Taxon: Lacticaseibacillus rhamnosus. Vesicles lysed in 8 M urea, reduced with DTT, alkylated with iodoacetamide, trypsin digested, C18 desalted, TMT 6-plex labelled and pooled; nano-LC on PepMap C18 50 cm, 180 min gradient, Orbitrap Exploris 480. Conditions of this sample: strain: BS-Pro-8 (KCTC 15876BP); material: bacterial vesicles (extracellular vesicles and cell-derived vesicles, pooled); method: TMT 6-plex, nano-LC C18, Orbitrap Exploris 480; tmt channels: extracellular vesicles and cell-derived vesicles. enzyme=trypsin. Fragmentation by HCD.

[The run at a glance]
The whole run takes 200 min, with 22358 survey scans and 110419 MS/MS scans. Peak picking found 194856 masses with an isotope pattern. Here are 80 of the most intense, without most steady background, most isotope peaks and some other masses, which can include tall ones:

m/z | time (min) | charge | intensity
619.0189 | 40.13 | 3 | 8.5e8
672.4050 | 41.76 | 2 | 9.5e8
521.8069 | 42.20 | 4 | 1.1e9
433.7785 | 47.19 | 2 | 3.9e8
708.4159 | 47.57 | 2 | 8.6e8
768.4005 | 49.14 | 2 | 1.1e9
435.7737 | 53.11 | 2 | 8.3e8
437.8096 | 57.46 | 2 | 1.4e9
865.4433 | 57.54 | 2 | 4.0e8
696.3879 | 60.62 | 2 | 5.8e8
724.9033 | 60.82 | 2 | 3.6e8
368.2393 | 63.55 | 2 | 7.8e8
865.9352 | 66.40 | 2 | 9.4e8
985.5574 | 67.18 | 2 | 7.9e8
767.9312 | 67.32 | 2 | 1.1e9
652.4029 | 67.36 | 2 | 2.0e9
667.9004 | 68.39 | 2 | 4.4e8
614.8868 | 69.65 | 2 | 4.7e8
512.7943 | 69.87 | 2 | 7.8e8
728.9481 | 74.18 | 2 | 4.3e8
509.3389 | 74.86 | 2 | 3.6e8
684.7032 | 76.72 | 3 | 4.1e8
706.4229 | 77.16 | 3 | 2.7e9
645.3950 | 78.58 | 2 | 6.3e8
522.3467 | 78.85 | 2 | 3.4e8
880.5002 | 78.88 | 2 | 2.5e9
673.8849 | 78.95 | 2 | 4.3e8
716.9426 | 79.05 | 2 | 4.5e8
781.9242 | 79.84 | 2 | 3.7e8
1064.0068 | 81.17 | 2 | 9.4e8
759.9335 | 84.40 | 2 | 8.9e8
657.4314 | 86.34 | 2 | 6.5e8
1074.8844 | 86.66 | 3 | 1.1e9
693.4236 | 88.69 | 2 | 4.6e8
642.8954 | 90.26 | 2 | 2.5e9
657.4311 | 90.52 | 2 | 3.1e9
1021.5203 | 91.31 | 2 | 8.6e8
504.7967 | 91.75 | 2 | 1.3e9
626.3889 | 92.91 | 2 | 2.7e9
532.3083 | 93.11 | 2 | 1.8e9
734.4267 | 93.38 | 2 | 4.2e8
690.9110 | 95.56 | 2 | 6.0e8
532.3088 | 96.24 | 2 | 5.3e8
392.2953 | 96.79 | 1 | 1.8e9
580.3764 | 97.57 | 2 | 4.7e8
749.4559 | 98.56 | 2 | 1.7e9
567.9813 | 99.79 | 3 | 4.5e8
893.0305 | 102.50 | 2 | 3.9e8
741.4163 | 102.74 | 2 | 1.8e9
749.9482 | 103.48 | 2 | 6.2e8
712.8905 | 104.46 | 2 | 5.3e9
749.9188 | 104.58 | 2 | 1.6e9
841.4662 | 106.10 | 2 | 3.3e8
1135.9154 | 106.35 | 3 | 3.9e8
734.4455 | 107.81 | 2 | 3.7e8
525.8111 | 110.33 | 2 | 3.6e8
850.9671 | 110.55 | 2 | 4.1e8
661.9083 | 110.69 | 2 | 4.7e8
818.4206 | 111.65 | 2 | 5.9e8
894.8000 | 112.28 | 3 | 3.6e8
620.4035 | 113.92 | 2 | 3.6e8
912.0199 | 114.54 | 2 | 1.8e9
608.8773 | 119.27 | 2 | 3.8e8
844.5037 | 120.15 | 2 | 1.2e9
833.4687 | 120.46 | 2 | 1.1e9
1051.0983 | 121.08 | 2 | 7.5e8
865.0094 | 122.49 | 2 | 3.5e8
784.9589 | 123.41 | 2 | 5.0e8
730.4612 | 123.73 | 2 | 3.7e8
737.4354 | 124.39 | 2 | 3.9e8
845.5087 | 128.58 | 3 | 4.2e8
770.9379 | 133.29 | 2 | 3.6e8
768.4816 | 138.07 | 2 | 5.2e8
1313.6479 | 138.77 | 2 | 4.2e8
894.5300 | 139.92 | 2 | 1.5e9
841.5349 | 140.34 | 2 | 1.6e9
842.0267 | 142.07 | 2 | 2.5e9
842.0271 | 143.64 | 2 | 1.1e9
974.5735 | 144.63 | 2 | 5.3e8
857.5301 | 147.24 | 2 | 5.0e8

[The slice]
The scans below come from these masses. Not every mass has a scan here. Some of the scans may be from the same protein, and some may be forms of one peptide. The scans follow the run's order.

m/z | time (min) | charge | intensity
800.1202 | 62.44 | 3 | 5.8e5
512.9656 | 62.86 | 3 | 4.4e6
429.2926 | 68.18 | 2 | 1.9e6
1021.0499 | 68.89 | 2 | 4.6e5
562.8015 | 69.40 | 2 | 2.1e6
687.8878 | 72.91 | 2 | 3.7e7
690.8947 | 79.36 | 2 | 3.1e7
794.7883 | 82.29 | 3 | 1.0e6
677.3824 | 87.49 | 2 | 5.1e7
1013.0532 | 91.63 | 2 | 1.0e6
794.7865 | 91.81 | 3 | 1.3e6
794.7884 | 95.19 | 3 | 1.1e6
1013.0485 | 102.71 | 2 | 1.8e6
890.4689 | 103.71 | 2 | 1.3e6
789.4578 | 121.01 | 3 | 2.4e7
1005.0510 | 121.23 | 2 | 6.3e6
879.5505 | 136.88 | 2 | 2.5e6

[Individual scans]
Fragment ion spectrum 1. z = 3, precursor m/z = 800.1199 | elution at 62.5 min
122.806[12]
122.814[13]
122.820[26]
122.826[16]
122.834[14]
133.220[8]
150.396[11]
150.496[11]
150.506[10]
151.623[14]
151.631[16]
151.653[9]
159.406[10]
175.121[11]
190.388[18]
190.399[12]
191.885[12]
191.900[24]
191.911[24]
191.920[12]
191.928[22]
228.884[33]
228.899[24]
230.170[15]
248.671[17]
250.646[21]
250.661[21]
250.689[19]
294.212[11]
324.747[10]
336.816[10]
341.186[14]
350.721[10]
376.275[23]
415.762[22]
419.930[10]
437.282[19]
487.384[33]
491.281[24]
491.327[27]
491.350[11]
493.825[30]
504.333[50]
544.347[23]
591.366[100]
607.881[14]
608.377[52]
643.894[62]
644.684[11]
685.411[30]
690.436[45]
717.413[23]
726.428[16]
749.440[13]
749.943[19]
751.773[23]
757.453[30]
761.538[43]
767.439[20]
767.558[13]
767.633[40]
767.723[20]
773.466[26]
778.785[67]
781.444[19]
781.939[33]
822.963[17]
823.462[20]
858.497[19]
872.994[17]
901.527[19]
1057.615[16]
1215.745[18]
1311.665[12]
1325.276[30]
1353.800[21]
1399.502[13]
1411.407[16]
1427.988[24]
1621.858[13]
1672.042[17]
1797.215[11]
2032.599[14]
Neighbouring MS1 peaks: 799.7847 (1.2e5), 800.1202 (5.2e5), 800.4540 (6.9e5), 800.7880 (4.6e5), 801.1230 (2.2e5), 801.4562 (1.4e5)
Annotated peaks: y1 +K[TMT6plex] at 376.28; y3 +GA at 504.33; y4 +S at 591.37; y5 +V at 690.44; y10 at 1311.67; b4++ at 437.28; b5++ +I at 493.83; b6++ +T at 544.35; b7 +Q at 1215.75; b7++ at 608.38; b8++ +A at 643.89; b9++ +M[Oxidation] at 717.41; b10++ +Q at 781.44; y6-CH4SO at 773.47; y7-CH4SO at 901.53; p-CH4SO+++ at 778.79; whole tag at 230.17; b10++ iso1 at 781.94
Match: [TMT6plex]-K[TMT6plex]TGQITQAM[Oxidation]QM[Oxidation]VSGAK[TMT6plex] - 99%
From: ATP synthase gamma chain (atpG, A0A171J9Q0)

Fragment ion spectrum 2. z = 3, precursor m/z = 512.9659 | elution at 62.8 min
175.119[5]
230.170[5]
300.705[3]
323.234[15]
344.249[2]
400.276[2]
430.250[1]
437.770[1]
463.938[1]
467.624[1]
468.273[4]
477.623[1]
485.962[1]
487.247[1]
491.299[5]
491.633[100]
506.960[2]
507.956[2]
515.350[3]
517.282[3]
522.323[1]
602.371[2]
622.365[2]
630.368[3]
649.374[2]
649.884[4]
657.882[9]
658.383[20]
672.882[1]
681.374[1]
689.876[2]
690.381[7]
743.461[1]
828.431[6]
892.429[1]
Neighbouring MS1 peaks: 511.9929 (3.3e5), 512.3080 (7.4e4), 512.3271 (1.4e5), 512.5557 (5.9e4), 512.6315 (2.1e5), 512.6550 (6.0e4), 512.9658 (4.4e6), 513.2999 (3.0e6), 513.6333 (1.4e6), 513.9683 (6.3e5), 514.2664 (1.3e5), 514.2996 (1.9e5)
Annotated peaks: y1 +R at 175.12; y3++ +IK[TMT6plex] at 323.23; b2 +[TMT6plex]-AE at 430.25; b3 +S at 517.28; b4 +L at 630.37; b6 +M[Oxidation]D at 892.43; y2-NH3 at 515.35; y4-NH3 at 743.46; b6-CH4SO at 828.43; b8-H2O++ at 672.88; a4 at 602.37; p-CH4SO+++ at 491.63; p-H2O+++ at 506.96; whole tag at 230.17
Match: [TMT6plex]-AESLM[Oxidation]DIK[TMT6plex]R - 99%
From: ATP synthase gamma chain (atpG, A0A171J9Q0)

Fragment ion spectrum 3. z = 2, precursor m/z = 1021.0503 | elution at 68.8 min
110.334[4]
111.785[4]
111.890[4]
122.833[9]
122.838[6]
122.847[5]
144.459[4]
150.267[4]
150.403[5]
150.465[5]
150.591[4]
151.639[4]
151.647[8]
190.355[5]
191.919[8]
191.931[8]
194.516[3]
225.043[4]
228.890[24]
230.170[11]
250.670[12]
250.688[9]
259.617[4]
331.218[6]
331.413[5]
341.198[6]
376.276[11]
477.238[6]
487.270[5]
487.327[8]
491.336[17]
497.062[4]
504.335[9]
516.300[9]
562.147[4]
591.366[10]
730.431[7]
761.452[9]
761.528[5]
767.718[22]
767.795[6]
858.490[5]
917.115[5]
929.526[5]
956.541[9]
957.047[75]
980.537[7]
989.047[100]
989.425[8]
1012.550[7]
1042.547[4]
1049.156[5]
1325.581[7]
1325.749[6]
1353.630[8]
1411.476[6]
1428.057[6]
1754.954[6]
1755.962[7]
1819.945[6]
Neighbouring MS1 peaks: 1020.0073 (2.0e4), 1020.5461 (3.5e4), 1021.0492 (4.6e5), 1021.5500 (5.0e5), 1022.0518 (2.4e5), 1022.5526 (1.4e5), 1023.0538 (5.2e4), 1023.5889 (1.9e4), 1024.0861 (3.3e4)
Relative to scan 1, the neutral mass is about 357.25 Da lighter. The peaks in common include scan 1's y1, y3 and y4. Moved by the same mass: scan 1's b7 to 858.49 (b6 here).
Annotated peaks: y1 +K[TMT6plex] at 376.28; y3 +GA at 504.34; y4 +S at 591.37; b1 +[TMT6plex]-T at 331.22; b3 +GQ at 516.30; b5 +IT at 730.43; b6 +Q at 858.49; b7 +A at 929.53; p-CH4SO++ at 989.05; whole tag at 230.17
Match: [TMT6plex]-TGQITQAM[Oxidation]QM[Oxidation]VSGAK[TMT6plex] - 90%
From: ATP synthase gamma chain (atpG, A0A171J9Q0)

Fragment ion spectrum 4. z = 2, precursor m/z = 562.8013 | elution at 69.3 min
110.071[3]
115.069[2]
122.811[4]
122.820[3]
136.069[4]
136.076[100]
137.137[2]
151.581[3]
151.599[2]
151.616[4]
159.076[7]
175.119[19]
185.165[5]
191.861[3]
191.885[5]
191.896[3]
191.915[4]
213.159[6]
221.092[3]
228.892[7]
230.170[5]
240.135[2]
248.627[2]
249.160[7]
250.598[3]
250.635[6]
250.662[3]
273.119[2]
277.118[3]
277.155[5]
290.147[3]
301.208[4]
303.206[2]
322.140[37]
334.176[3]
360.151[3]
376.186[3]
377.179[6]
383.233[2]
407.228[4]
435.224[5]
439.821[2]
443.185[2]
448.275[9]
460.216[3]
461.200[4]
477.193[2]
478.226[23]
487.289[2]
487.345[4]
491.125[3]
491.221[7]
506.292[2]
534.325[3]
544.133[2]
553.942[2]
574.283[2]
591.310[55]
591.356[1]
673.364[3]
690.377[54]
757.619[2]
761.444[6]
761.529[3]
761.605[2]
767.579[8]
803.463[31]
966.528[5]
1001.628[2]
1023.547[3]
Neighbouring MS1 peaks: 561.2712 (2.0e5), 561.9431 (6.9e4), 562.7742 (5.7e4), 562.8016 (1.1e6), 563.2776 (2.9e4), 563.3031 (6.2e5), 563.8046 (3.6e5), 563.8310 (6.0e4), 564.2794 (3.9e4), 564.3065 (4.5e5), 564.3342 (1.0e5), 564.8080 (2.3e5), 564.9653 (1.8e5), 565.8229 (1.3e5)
Annotated peaks: y1 +R at 175.12; y2 +D at 290.15; y3 +S at 377.18; y4 +T at 478.23; y5 +I at 591.31; y6 +V at 690.38; y7 +L at 803.46; y8 +Y at 966.53; y9 +G at 1023.55; b2 +TG at 159.08; b3 +Y at 322.14; b4 +L at 435.22; y2-NH3 at 273.12; y3-NH3 at 360.15; y4-H2O at 460.22; y4-NH3 at 461.20; y5-NH3 at 574.28; a4 at 407.23; int. LV-CO at 185.17; int. LV at 213.16; int. GY at 221.09; int. YL-CO at 249.16; int. YL at 277.16; int. GYL at 334.18; immonium Y at 136.08
Match: TGYLVITSDR - 99%
From: ATP synthase gamma chain (atpG, A0A171J9Q0)

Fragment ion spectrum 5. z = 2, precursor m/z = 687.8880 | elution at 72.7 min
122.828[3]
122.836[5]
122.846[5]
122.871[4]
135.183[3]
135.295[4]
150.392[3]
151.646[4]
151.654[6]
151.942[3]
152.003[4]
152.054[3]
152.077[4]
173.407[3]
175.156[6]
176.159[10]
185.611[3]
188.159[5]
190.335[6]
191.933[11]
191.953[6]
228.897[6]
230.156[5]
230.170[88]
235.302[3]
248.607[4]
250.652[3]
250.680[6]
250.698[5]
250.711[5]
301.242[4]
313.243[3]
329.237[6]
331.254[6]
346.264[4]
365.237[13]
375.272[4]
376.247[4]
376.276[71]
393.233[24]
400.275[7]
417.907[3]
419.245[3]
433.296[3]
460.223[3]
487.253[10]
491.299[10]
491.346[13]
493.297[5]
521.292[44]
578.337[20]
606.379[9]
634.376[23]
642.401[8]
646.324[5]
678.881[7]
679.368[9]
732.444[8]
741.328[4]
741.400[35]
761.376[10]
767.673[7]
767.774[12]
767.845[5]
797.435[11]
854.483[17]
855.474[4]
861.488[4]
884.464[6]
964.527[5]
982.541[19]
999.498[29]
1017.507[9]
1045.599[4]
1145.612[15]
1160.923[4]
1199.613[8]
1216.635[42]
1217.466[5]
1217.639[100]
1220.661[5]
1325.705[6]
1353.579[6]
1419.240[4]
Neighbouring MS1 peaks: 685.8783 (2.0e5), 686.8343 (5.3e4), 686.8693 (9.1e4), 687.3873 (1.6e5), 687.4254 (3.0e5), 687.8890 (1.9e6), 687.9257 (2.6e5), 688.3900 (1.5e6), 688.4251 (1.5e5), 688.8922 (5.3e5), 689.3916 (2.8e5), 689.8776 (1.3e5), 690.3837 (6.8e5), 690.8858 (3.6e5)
Annotated peaks: y1 +K[TMT6plex] at 376.28; y2 +D at 491.30; y3 +S at 578.34; y4 +Y at 741.40; y5 +I at 854.48; y6 +Q at 982.54; b1 +[TMT6plex]-Y at 393.23; b2 +Q at 521.29; b3 +I at 634.38; b4 +Y at 797.44; b5 +S at 884.46; b6 +D at 999.50; y6-H2O at 964.53; a1 at 365.24; a2 at 493.30; a3 at 606.38; p-H2O++ at 678.88; p-NH3++ at 679.37; whole tag at 230.17
Match: [TMT6plex]-YQIYSDK[TMT6plex] - 99%
From: ATP synthase gamma chain (atpG, A0A171J9Q0)

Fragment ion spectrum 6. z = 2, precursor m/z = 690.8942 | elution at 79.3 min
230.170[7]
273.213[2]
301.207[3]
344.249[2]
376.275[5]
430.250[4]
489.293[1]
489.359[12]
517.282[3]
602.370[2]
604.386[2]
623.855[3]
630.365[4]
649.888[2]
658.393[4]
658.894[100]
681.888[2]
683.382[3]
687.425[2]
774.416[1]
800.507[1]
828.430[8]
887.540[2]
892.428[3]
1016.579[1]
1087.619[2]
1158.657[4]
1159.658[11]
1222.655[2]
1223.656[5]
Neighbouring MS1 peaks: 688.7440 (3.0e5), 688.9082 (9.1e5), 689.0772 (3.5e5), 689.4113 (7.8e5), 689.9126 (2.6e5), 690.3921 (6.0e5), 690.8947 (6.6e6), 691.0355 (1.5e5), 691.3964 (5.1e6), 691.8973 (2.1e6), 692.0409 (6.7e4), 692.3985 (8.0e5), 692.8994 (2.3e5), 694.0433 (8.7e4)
Against scan 2, this peptide measures about 156.10 Da lighter. Recurring here: that scan's b2, b3, b4 and b6.
Annotated peaks: y1 +K[TMT6plex] at 376.28; y2 +I at 489.36; y3 +D at 604.39; b1 +[TMT6plex]-A at 301.21; b2 +E at 430.25; b3 +S at 517.28; b4 +L at 630.37; b6 +M[Oxidation]D at 892.43; y4-CH4SO at 687.43; y5-CH4SO at 800.51; y6-CH4SO at 887.54; y7-CH4SO at 1016.58; b6-CH4SO at 828.43; a1 at 273.21; a4 at 602.37; p-CH4SO++ at 658.89; p-H2O++ at 681.89; whole tag at 230.17
Match: [TMT6plex]-AESLM[Oxidation]DIK[TMT6plex] - 99%
From: ATP synthase gamma chain (atpG, A0A171J9Q0)

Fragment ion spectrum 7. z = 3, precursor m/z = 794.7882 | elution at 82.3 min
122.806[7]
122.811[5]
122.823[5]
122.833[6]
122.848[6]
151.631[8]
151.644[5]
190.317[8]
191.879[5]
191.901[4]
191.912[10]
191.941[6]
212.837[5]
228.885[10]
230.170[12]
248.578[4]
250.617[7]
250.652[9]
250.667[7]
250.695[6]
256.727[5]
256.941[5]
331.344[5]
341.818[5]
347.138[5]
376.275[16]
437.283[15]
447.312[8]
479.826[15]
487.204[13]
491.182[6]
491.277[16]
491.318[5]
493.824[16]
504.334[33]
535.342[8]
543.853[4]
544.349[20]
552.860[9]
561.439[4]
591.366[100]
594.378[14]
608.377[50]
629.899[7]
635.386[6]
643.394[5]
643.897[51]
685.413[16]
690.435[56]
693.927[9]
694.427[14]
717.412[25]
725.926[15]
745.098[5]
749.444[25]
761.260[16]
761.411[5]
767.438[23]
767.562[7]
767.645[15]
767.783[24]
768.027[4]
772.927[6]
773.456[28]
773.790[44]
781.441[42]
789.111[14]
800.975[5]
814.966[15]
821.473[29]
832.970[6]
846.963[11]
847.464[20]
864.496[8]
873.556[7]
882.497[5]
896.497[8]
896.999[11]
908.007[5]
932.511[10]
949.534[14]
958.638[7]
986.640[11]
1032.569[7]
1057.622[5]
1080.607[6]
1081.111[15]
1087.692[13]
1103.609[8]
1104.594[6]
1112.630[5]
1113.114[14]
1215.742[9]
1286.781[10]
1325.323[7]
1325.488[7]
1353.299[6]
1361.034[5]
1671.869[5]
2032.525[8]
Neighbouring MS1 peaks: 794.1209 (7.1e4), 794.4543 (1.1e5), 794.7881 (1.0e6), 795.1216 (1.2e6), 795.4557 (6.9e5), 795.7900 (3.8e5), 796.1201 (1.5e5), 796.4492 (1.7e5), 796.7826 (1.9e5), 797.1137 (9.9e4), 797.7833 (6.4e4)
Compared with scan 1, the neutral mass is about 16.00 Da lighter. Shared peaks include that scan's b7++, b8++, b9++, b10++, y1, y3, y4 and y5.
Annotated peaks: y1 +K[TMT6plex] at 376.28; y2 +A at 447.31; y3 +G at 504.33; y4 +S at 591.37; y5 +V at 690.44; y6 +M at 821.47; y7 +Q at 949.53; b4 at 873.56; b4++ at 437.28; b5 +I at 986.64; b5++ at 493.82; b6 +T at 1087.69; b6++ at 544.35; b7 +Q at 1215.74; b7++ at 608.38; b8 +A at 1286.78; b8++ at 643.90; b9++ +M[Oxidation] at 717.41; b10++ +Q at 781.44; b11++ +M at 846.96; b12++ +V at 896.50; y7-NH3 at 932.51; y8-CH4SO at 1032.57; y9-CH4SO at 1103.61; b6-H2O++ at 535.34; b8-NH3++ at 635.39; b10-NH3++ at 772.93; a5 at 958.64; p-CH4SO+++ at 773.46; p-NH3+++ at 789.11; int. QAM[Oxidation] at 347.14; whole tag at 230.17; p-CH4SO+++ iso1 at 773.79; b11++ iso1 at 847.46; b12++ iso1 at 897.00
Match: [TMT6plex]-K[TMT6plex]TGQITQAM[Oxidation]QMVSGAK[TMT6plex] - 99%
From: ATP synthase gamma chain (atpG, A0A171J9Q0)

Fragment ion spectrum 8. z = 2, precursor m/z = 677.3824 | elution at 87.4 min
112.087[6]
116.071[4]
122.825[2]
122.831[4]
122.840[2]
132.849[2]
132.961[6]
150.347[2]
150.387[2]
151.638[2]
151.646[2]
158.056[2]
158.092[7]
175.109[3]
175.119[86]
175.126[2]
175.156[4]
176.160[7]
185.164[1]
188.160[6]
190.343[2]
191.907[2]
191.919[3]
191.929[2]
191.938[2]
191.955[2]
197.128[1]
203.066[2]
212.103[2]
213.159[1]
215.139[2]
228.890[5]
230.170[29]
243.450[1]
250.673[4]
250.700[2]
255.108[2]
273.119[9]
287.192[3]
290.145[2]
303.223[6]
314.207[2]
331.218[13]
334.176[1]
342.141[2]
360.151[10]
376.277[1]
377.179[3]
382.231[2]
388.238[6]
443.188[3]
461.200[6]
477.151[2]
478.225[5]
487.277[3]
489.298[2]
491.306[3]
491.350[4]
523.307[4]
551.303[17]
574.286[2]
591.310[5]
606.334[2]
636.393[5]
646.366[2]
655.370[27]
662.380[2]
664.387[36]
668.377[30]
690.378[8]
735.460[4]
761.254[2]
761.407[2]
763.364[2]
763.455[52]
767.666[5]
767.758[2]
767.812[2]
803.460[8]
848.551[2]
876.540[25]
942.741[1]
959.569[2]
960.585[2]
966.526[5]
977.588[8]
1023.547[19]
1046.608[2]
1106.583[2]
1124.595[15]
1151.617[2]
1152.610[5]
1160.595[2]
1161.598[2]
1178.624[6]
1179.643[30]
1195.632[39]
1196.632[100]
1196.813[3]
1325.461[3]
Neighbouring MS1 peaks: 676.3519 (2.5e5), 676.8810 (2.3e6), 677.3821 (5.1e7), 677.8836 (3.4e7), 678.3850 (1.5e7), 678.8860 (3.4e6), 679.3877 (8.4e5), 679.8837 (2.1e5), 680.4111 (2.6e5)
Compared with scan 4, this peptide measures about 229.16 Da heavier. Recurring here: that scan's y2, y3, y4, y5, y6, y7, y8 and y9. Moved by the same mass: scan 4's b2 to 388.24, b3 to 551.30, b4 to 664.39.
Annotated peaks: y1 +R at 175.12; y2 +D at 290.15; y3 +S at 377.18; y4 +T at 478.23; y5 +I at 591.31; y6 +V at 690.38; y7 +L at 803.46; y8 +Y at 966.53; y9 +G at 1023.55; b1 +[TMT6plex]-T at 331.22; b2 +G at 388.24; b3 +Y at 551.30; b4 +L at 664.39; b5 +V at 763.46; b6 +I at 876.54; b7 +T at 977.59; b9 +SD at 1179.64; y1-NH3 at 158.09; y2-NH3 at 273.12; y3-NH3 at 360.15; y4-NH3 at 461.20; y5-NH3 at 574.29; b7-H2O at 959.57; b8-H2O at 1046.61; a1 at 303.22; a3 at 523.31; a4 at 636.39; a5 at 735.46; p-H2O++ at 668.38; int. LV-CO at 185.16; int. IT-H2O at 197.13; int. SD at 203.07; int. LV at 213.16; int. IT at 215.14; int. VIT at 314.21; int. GYL at 334.18; immonium R-NH3 at 112.09; whole tag at 230.17
Match: [TMT6plex]-TGYLVITSDR - 99%
From: ATP synthase gamma chain (atpG, A0A171J9Q0)

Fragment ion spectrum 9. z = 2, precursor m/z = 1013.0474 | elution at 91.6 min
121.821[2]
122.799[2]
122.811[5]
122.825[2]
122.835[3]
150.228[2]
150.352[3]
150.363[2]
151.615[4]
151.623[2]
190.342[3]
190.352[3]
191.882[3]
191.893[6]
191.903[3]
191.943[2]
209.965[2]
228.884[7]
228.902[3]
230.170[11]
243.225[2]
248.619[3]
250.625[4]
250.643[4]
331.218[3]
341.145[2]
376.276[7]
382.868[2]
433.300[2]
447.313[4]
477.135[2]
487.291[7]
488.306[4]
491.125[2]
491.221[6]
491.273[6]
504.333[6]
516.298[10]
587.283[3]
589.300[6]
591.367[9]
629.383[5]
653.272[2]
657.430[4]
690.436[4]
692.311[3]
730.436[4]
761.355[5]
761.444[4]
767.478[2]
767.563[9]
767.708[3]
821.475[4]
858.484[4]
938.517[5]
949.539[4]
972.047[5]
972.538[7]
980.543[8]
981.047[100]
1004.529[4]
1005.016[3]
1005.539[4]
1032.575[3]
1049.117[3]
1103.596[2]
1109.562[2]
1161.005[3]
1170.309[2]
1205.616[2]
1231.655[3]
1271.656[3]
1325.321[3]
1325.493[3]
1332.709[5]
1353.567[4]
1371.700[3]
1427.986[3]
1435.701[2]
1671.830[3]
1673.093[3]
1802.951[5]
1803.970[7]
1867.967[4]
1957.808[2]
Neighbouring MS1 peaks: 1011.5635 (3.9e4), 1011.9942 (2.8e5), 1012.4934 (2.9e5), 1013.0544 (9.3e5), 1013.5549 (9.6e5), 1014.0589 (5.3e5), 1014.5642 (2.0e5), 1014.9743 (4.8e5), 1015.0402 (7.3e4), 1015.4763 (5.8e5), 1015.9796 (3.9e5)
Against scan 3, the neutral mass is about 16.01 Da lighter. Recurring here: that scan's b1, b3, b5, b6, y1, y3 and y4.
Annotated peaks: y1 +K[TMT6plex] at 376.28; y2 +A at 447.31; y3 +G at 504.33; y4 +S at 591.37; y5 +V at 690.44; y6 +M at 821.48; y7 +Q at 949.54; b1 +[TMT6plex]-T at 331.22; b3 +GQ at 516.30; b4 +I at 629.38; b5 +T at 730.44; b6 +Q at 858.48; y8-CH4SO at 1032.58; y11-CH4SO at 1332.71; b10-CH4SO at 1271.66; a3 at 488.31; p-CH4SO++ at 981.05; p-NH3++ at 1004.53; whole tag at 230.17
Match: [TMT6plex]-TGQITQAM[Oxidation]QMVSGAK[TMT6plex] - 99%
From: ATP synthase gamma chain (atpG, A0A171J9Q0)

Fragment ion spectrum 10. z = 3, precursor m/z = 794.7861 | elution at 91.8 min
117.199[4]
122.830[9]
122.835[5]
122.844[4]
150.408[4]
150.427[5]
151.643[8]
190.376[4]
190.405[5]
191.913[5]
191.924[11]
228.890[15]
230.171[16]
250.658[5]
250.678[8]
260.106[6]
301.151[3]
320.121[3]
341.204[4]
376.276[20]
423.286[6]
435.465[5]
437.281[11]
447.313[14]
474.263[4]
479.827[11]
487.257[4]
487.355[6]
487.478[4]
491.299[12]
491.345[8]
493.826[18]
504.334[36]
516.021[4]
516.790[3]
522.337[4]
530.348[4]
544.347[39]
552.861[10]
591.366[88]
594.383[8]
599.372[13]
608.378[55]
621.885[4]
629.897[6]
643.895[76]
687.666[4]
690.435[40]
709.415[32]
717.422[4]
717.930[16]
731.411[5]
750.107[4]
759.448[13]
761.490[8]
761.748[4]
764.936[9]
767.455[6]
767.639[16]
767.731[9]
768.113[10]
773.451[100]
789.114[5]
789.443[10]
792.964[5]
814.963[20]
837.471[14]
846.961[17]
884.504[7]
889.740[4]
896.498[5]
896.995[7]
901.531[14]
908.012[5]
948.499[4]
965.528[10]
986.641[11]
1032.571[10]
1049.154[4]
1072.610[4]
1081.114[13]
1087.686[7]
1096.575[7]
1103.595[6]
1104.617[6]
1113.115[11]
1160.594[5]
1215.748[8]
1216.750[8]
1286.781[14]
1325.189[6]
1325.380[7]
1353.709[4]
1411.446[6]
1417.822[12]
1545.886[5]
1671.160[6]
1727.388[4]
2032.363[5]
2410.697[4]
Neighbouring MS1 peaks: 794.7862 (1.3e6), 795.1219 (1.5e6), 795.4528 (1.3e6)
The same precursor as scan 7, but 9 min later. A modification may sit on another residue here, which would move the fragments between the two sites. The peaks in common include scan 7's b8++, b11++, b12++, y1, y2, y3, y4 and y5.
Annotated peaks: y1 +K[TMT6plex] at 376.28; y2 +A at 447.31; y3 +G at 504.33; y4 +S at 591.37; y5 +V at 690.44; y6 +M[Oxidation] at 837.47; y7 +Q at 965.53; y8 +M at 1096.58; b4++ at 437.28; b5 +I at 986.64; b5++ at 493.83; b6 +T at 1087.69; b6++ at 544.35; b7 +Q at 1215.75; b7++ at 608.38; b8 +A at 1286.78; b8++ at 643.90; b9 +M at 1417.82; b9++ at 709.42; b10 +Q at 1545.89; b10++ at 773.45; b11++ +M[Oxidation] at 846.96; b12++ +V at 896.50; y7-CH4SO at 901.53; y7-NH3 at 948.50; y7-H2O++ at 474.26; y8-CH4SO at 1032.57; b7-H2O++ at 599.37; b10-NH3++ at 764.94; p-NH3+++ at 789.11; int. MQ at 260.11; int. TQA at 301.15; whole tag at 230.17; p-NH3+++ iso1 at 789.44; b12++ iso1 at 897.00; b7 iso1 at 1216.75
Match: [TMT6plex]-K[TMT6plex]TGQITQAMQM[Oxidation]VSGAK[TMT6plex] - 99%
From: ATP synthase gamma chain (atpG, A0A171J9Q0)

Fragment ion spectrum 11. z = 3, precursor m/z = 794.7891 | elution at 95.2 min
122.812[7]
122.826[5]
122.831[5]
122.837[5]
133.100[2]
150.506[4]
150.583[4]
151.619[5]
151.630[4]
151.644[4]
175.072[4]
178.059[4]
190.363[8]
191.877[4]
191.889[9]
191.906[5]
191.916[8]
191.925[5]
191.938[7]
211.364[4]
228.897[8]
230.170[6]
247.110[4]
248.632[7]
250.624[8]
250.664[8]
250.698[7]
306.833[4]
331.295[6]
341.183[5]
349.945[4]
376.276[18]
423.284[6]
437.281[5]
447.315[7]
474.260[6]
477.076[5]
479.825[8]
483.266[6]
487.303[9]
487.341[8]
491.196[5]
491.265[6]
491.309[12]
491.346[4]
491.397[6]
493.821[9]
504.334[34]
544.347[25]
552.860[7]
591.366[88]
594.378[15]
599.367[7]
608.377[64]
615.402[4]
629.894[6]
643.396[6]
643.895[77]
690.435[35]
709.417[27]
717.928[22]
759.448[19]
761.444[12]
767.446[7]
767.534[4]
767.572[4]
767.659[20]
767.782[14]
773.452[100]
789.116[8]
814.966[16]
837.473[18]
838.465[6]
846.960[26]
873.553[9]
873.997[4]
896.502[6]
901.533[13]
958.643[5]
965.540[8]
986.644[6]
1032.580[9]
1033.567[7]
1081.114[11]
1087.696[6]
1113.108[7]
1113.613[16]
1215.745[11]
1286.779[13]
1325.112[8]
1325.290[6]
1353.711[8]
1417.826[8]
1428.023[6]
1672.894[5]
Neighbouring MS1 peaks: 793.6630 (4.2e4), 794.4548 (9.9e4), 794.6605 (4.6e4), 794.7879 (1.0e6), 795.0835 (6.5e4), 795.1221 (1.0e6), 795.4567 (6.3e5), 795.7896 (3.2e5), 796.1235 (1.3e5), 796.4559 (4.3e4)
The same precursor as scan 7, but 13 min later. A modification may sit on another residue here, which would move the fragments between the two sites. Recurring here: scan 7's b8++, b11++, b12++, y1, y2, y3, y4 and y5.
Annotated peaks: y1 +K[TMT6plex] at 376.28; y2 +A at 447.32; y3 +G at 504.33; y4 +S at 591.37; y5 +V at 690.44; y6 +M[Oxidation] at 837.47; y7 +Q at 965.54; y7++ at 483.27; b4 at 873.55; b4++ at 437.28; b5 +I at 986.64; b5++ at 493.82; b6 +T at 1087.70; b6++ at 544.35; b7 +Q at 1215.75; b7++ at 608.38; b8 +A at 1286.78; b8++ at 643.90; b9 +M at 1417.83; b9++ at 709.42; b10++ +Q at 773.45; b11++ +M[Oxidation] at 846.96; b12++ +V at 896.50; y3-NH3 at 487.30; y7-CH4SO at 901.53; y7-H2O++ at 474.26; b7-H2O++ at 599.37; a5 at 958.64; p-NH3+++ at 789.12; int. M[Oxidation]V at 247.11; whole tag at 230.17
Match: [TMT6plex]-K[TMT6plex]TGQITQAMQM[Oxidation]VSGAK[TMT6plex] - 99%
From: ATP synthase gamma chain (atpG, A0A171J9Q0)

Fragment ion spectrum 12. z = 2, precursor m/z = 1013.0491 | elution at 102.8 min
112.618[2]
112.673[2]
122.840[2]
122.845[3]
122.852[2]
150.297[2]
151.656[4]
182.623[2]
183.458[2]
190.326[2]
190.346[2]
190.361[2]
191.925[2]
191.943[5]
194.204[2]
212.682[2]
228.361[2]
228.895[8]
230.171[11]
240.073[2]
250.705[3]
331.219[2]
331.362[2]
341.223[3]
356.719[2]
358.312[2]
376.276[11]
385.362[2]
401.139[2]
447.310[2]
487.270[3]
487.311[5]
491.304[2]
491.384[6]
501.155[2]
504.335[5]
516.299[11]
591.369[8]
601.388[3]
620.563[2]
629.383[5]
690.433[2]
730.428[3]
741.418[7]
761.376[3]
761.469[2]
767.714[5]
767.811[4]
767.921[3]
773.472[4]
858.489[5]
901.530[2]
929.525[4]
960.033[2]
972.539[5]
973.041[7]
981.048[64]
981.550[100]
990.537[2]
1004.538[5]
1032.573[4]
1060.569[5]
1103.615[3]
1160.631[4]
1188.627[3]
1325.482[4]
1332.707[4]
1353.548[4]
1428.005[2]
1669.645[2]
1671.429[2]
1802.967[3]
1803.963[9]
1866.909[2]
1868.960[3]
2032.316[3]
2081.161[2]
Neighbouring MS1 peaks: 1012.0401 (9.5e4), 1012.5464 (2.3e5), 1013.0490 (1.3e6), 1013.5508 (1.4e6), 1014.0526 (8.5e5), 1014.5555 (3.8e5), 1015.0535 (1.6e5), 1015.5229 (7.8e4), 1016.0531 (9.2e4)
The same precursor as scan 9, but 11 min later. A modification may sit on another residue here, which would move the fragments between the two sites. Shared peaks include that scan's b4, b5, b6, y1, y2, y3, y4 and y5.
Annotated peaks: y1 +K[TMT6plex] at 376.28; y2 +A at 447.31; y3 +G at 504.34; y4 +S at 591.37; y5 +V at 690.43; b1 +[TMT6plex]-T at 331.22; b3 +GQ at 516.30; b4 +I at 629.38; b5 +T at 730.43; b6 +Q at 858.49; b7 +A at 929.53; b8 +M at 1060.57; b9 +Q at 1188.63; y3-NH3 at 487.31; y6-CH4SO at 773.47; y9-CH4SO at 1103.62; a4 at 601.39; a7 at 901.53; a8 at 1032.57; a9 at 1160.63; p-CH4SO++ at 981.05; p-NH3++ at 1004.54; whole tag at 230.17; p-CH4SO++ iso1 at 981.55
Match: [TMT6plex]-TGQITQAMQM[Oxidation]VSGAK[TMT6plex] - 99%
From: ATP synthase gamma chain (atpG, A0A171J9Q0)

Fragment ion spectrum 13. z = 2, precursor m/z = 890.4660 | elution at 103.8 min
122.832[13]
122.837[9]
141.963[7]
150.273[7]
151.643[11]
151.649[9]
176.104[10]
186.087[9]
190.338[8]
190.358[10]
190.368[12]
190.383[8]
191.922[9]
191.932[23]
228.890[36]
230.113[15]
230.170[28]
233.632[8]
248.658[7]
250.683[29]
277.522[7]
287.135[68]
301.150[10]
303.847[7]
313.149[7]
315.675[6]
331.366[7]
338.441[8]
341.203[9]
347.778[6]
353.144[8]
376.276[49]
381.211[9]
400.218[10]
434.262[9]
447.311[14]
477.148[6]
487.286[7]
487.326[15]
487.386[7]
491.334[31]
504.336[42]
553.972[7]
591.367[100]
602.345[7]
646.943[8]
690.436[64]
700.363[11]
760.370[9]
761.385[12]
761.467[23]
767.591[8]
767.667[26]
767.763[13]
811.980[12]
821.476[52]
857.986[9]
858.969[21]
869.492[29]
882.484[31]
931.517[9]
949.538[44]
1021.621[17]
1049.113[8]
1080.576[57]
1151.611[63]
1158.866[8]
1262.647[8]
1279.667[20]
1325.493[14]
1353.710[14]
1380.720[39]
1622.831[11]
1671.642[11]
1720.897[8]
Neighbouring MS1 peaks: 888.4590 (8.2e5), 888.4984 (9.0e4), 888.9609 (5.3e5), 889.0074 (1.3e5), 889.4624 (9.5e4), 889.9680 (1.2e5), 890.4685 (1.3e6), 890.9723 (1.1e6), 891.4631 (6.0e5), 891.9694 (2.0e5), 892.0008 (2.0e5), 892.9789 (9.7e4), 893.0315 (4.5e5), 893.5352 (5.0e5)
Against scan 9, the neutral mass is about 245.16 Da lighter. Recurring here: scan 9's y1, y2, y3, y4, y5, y6 and y7.
Annotated peaks: y1 +K[TMT6plex] at 376.28; y2 +A at 447.31; y3 +G at 504.34; y4 +S at 591.37; y5 +V at 690.44; y6 +M at 821.48; y7 +Q at 949.54; y8 +M at 1080.58; y9 +A at 1151.61; y10 +Q at 1279.67; y11 +T at 1380.72; b3 +TGQ at 287.14; b4 +I at 400.22; b7 +TQA at 700.36; y7-H2O at 931.52; y10-NH3 at 1262.65; int. GQ at 186.09; int. TQ at 230.11; int. TQA at 301.15; whole tag at 230.17
Match: TGQITQAMQMVSGAK[TMT6plex] - 99%
From: ATP synthase gamma chain (atpG, A0A171J9Q0)

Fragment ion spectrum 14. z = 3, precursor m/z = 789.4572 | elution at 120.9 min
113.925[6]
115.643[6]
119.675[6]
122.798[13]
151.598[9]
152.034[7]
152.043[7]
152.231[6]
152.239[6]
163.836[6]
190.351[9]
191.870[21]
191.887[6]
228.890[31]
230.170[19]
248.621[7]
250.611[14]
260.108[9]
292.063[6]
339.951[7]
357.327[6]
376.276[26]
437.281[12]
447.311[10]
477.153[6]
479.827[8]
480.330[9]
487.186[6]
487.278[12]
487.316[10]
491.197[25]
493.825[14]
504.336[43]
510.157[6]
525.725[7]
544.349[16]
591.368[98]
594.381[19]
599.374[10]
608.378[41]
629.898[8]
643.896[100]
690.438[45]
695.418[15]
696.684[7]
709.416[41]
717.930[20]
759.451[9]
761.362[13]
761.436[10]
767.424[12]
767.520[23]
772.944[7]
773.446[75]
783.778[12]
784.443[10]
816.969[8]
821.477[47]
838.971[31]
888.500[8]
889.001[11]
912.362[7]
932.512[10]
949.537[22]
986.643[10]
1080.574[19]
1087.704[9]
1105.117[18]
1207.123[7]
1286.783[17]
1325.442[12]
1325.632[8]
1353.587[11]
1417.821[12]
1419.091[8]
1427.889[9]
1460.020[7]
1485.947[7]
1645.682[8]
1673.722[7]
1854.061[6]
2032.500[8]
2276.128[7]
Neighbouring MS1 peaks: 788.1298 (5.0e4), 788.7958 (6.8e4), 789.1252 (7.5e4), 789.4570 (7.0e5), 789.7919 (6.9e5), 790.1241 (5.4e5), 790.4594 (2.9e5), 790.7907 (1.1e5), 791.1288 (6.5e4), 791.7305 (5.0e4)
Against scan 10, this peptide measures about 15.99 Da lighter. Shared peaks include that scan's b9, b9++, b10++, y1, y2, y3, y4 and y5. Moved by the same mass, divided by the ion's charge: that scan's b11++ to 838.97, b12++ to 888.50, y6 to 821.48, y7 to 949.54, y8 to 1080.57.
Annotated peaks: y1 +K[TMT6plex] at 376.28; y2 +A at 447.31; y3 +G at 504.34; y4 +S at 591.37; y5 +V at 690.44; y6 +M at 821.48; y7 +Q at 949.54; y8 +M at 1080.57; b4++ at 437.28; b5 +I at 986.64; b5++ at 493.83; b6++ +T at 544.35; b7++ +Q at 608.38; b8 +A at 1286.78; b8++ at 643.90; b9 +M at 1417.82; b9++ at 709.42; b10++ +Q at 773.45; b11++ +M at 838.97; b12++ +V at 888.50; y7-NH3 at 932.51; b7-H2O++ at 599.37; p-NH3+++ at 783.78; int. MQ at 260.11; whole tag at 230.17; b12++ iso1 at 889.00
Match: [TMT6plex]-K[TMT6plex]TGQITQAMQMVSGAK[TMT6plex] - 99%
From: ATP synthase gamma chain (atpG, A0A171J9Q0)

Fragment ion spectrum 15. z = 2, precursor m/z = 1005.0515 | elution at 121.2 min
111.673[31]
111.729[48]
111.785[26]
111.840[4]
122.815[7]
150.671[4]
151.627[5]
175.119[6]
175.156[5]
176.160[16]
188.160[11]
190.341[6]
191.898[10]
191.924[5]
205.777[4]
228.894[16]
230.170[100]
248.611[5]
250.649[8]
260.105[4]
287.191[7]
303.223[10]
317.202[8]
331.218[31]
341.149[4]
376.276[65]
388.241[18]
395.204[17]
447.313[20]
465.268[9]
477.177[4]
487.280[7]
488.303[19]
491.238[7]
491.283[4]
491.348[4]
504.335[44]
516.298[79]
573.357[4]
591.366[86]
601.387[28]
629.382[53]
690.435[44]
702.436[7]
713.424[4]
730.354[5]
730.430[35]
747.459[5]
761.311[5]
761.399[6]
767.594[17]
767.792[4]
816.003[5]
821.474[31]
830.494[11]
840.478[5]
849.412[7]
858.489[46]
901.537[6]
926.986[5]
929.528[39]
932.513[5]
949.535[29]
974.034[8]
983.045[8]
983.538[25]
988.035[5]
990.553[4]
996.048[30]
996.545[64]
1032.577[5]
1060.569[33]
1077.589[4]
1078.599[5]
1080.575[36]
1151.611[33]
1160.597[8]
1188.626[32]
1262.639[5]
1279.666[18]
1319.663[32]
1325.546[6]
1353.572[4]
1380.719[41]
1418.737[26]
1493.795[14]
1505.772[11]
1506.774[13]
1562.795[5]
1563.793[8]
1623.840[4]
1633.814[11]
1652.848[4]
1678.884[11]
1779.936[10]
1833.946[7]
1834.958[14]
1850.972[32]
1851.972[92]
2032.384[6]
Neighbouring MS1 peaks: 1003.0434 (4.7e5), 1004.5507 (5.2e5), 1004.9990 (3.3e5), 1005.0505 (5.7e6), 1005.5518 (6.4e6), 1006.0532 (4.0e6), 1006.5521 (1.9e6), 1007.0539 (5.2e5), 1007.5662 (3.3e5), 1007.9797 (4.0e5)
Against scan 13, this peptide measures about 229.17 Da heavier. The peaks in common include scan 13's y4, y5, y6, y7, y8, y9, y10 and y11. Shifted by that mass: scan 13's b3 to 516.30, b4 to 629.38, b7 to 929.53.
Annotated peaks: y1 +K[TMT6plex] at 376.28; y2 +A at 447.31; y3 +G at 504.34; y4 +S at 591.37; y5 +V at 690.44; y6 +M at 821.47; y7 +Q at 949.54; y8 +M at 1080.58; y9 +A at 1151.61; y10 +Q at 1279.67; y11 +T at 1380.72; y12 +I at 1493.80; y14 +GQ at 1678.88; b1 +[TMT6plex]-T at 331.22; b2 +G at 388.24; b3 +Q at 516.30; b4 +I at 629.38; b5 +T at 730.43; b6 +Q at 858.49; b7 +A at 929.53; b8 +M at 1060.57; b9 +Q at 1188.63; b10 +M at 1319.66; b11 +V at 1418.74; b12 +S at 1505.77; b13 +G at 1562.80; b14 +A at 1633.81; y4-H2O at 573.36; y7-NH3 at 932.51; y10-NH3 at 1262.64; b6-H2O at 840.48; a1 at 303.22; a3 at 488.30; a4 at 601.39; a5 at 702.44; a6 at 830.49; a7 at 901.54; a8 at 1032.58; p-H2O++ at 996.05; p-NH3++ at 996.55; int. MQ at 260.11; whole tag at 230.17; b12 iso1 at 1506.77; b13 iso1 at 1563.79
Match: [TMT6plex]-TGQITQAMQMVSGAK[TMT6plex] - 99%
From: ATP synthase gamma chain (atpG, A0A171J9Q0)

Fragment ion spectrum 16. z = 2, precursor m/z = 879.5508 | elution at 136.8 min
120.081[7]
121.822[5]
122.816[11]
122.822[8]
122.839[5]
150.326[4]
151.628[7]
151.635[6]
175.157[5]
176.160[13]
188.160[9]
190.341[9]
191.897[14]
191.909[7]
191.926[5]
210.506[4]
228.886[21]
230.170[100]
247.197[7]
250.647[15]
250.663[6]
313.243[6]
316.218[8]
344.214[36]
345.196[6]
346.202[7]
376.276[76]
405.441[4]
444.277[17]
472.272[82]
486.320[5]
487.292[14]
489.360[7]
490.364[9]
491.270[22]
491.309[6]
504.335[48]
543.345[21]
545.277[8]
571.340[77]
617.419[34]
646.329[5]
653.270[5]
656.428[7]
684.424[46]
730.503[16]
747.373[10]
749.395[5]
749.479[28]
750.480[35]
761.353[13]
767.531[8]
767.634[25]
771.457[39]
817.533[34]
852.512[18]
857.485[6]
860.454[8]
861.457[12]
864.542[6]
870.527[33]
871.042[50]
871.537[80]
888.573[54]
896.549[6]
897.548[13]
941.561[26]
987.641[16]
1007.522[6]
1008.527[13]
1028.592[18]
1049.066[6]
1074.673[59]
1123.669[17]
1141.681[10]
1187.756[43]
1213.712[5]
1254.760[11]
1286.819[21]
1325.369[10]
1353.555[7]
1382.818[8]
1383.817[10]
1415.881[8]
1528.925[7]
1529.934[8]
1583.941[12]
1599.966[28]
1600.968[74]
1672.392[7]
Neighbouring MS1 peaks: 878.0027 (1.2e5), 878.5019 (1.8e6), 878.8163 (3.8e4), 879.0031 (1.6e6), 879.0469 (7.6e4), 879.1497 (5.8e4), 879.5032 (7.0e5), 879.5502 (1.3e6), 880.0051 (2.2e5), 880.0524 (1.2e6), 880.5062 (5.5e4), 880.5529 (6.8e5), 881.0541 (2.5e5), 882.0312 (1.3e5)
Annotated peaks: y1 +K[TMT6plex] at 376.28; y2 +Q at 504.34; y3 +L at 617.42; y4 +L at 730.50; y5 +S at 817.53; y6 +A at 888.57; y7 +V at 987.64; y8 +S at 1074.67; y9 +I at 1187.76; y10 +V at 1286.82; b1 +[TMT6plex]-N at 344.21; b2 +Q at 472.27; b3 +V at 571.34; b4 +I at 684.42; b5 +S at 771.46; b6 +V at 870.53; b7 +A at 941.56; b8 +S at 1028.59; b9 +L at 1141.68; b10 +L at 1254.76; b11 +Q at 1382.82; y6-NH3 at 871.54; b6-H2O at 852.51; b9-H2O at 1123.67; a1 at 316.22; a2 at 444.28; a3 at 543.35; a4 at 656.43; p-NH3++ at 871.04; whole tag at 230.17; b11 iso1 at 1383.82
Match: [TMT6plex]-NQVISVASLLQK[TMT6plex] - 99%
From: ATP synthase gamma chain (atpG, A0A171J9Q0)
Further peaks fit a co-eluting peptide: [TMT6plex]-DAETTLFPYLK[TMT6plex] (2+), giving y2 at 489.36; b3 at 545.28; b4 at 646.33; b5 at 747.37; y4 at 749.48; b6 at 860.45; y5 at 896.55; b7 at 1007.52

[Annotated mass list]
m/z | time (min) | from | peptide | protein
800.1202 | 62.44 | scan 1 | [TMT6plex]-K[TMT6plex]TGQITQAM[Oxidation]QM[Oxidation]VSGAK[TMT6plex] | atpG
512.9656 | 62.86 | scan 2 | [TMT6plex]-AESLM[Oxidation]DIK[TMT6plex]R | atpG
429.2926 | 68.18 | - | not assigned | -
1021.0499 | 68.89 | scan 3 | [TMT6plex]-TGQITQAM[Oxidation]QM[Oxidation]VSGAK[TMT6plex] | atpG
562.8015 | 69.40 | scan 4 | TGYLVITSDR | atpG
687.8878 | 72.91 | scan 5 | [TMT6plex]-YQIYSDK[TMT6plex] | atpG
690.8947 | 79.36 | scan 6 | [TMT6plex]-AESLM[Oxidation]DIK[TMT6plex] | atpG
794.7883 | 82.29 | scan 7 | [TMT6plex]-K[TMT6plex]TGQITQAM[Oxidation]QMVSGAK[TMT6plex] | atpG
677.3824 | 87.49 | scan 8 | [TMT6plex]-TGYLVITSDR | atpG
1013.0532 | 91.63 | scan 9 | [TMT6plex]-TGQITQAM[Oxidation]QMVSGAK[TMT6plex] | atpG
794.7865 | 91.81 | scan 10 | [TMT6plex]-K[TMT6plex]TGQITQAMQM[Oxidation]VSGAK[TMT6plex] | atpG
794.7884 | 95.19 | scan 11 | [TMT6plex]-K[TMT6plex]TGQITQAMQM[Oxidation]VSGAK[TMT6plex] | atpG
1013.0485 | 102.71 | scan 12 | [TMT6plex]-TGQITQAMQM[Oxidation]VSGAK[TMT6plex] | atpG
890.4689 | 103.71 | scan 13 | TGQITQAMQMVSGAK[TMT6plex] | atpG
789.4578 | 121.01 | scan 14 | [TMT6plex]-K[TMT6plex]TGQITQAMQMVSGAK[TMT6plex] | atpG
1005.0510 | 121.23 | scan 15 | [TMT6plex]-TGQITQAMQMVSGAK[TMT6plex] | atpG
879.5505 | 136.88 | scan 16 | [TMT6plex]-NQVISVASLLQK[TMT6plex] | atpG

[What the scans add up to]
- Scans 1, 2, 3, 4, 5, 6, 7, 8, 9, 10, 11, 12, 13, 14, 15 and 16: 7 peptides of ATP synthase gamma chain (atpG, A0A171J9Q0). These scans cover residues 2-10, 17-32, 43-49, 78-89 and 95-104 of its 307 residues.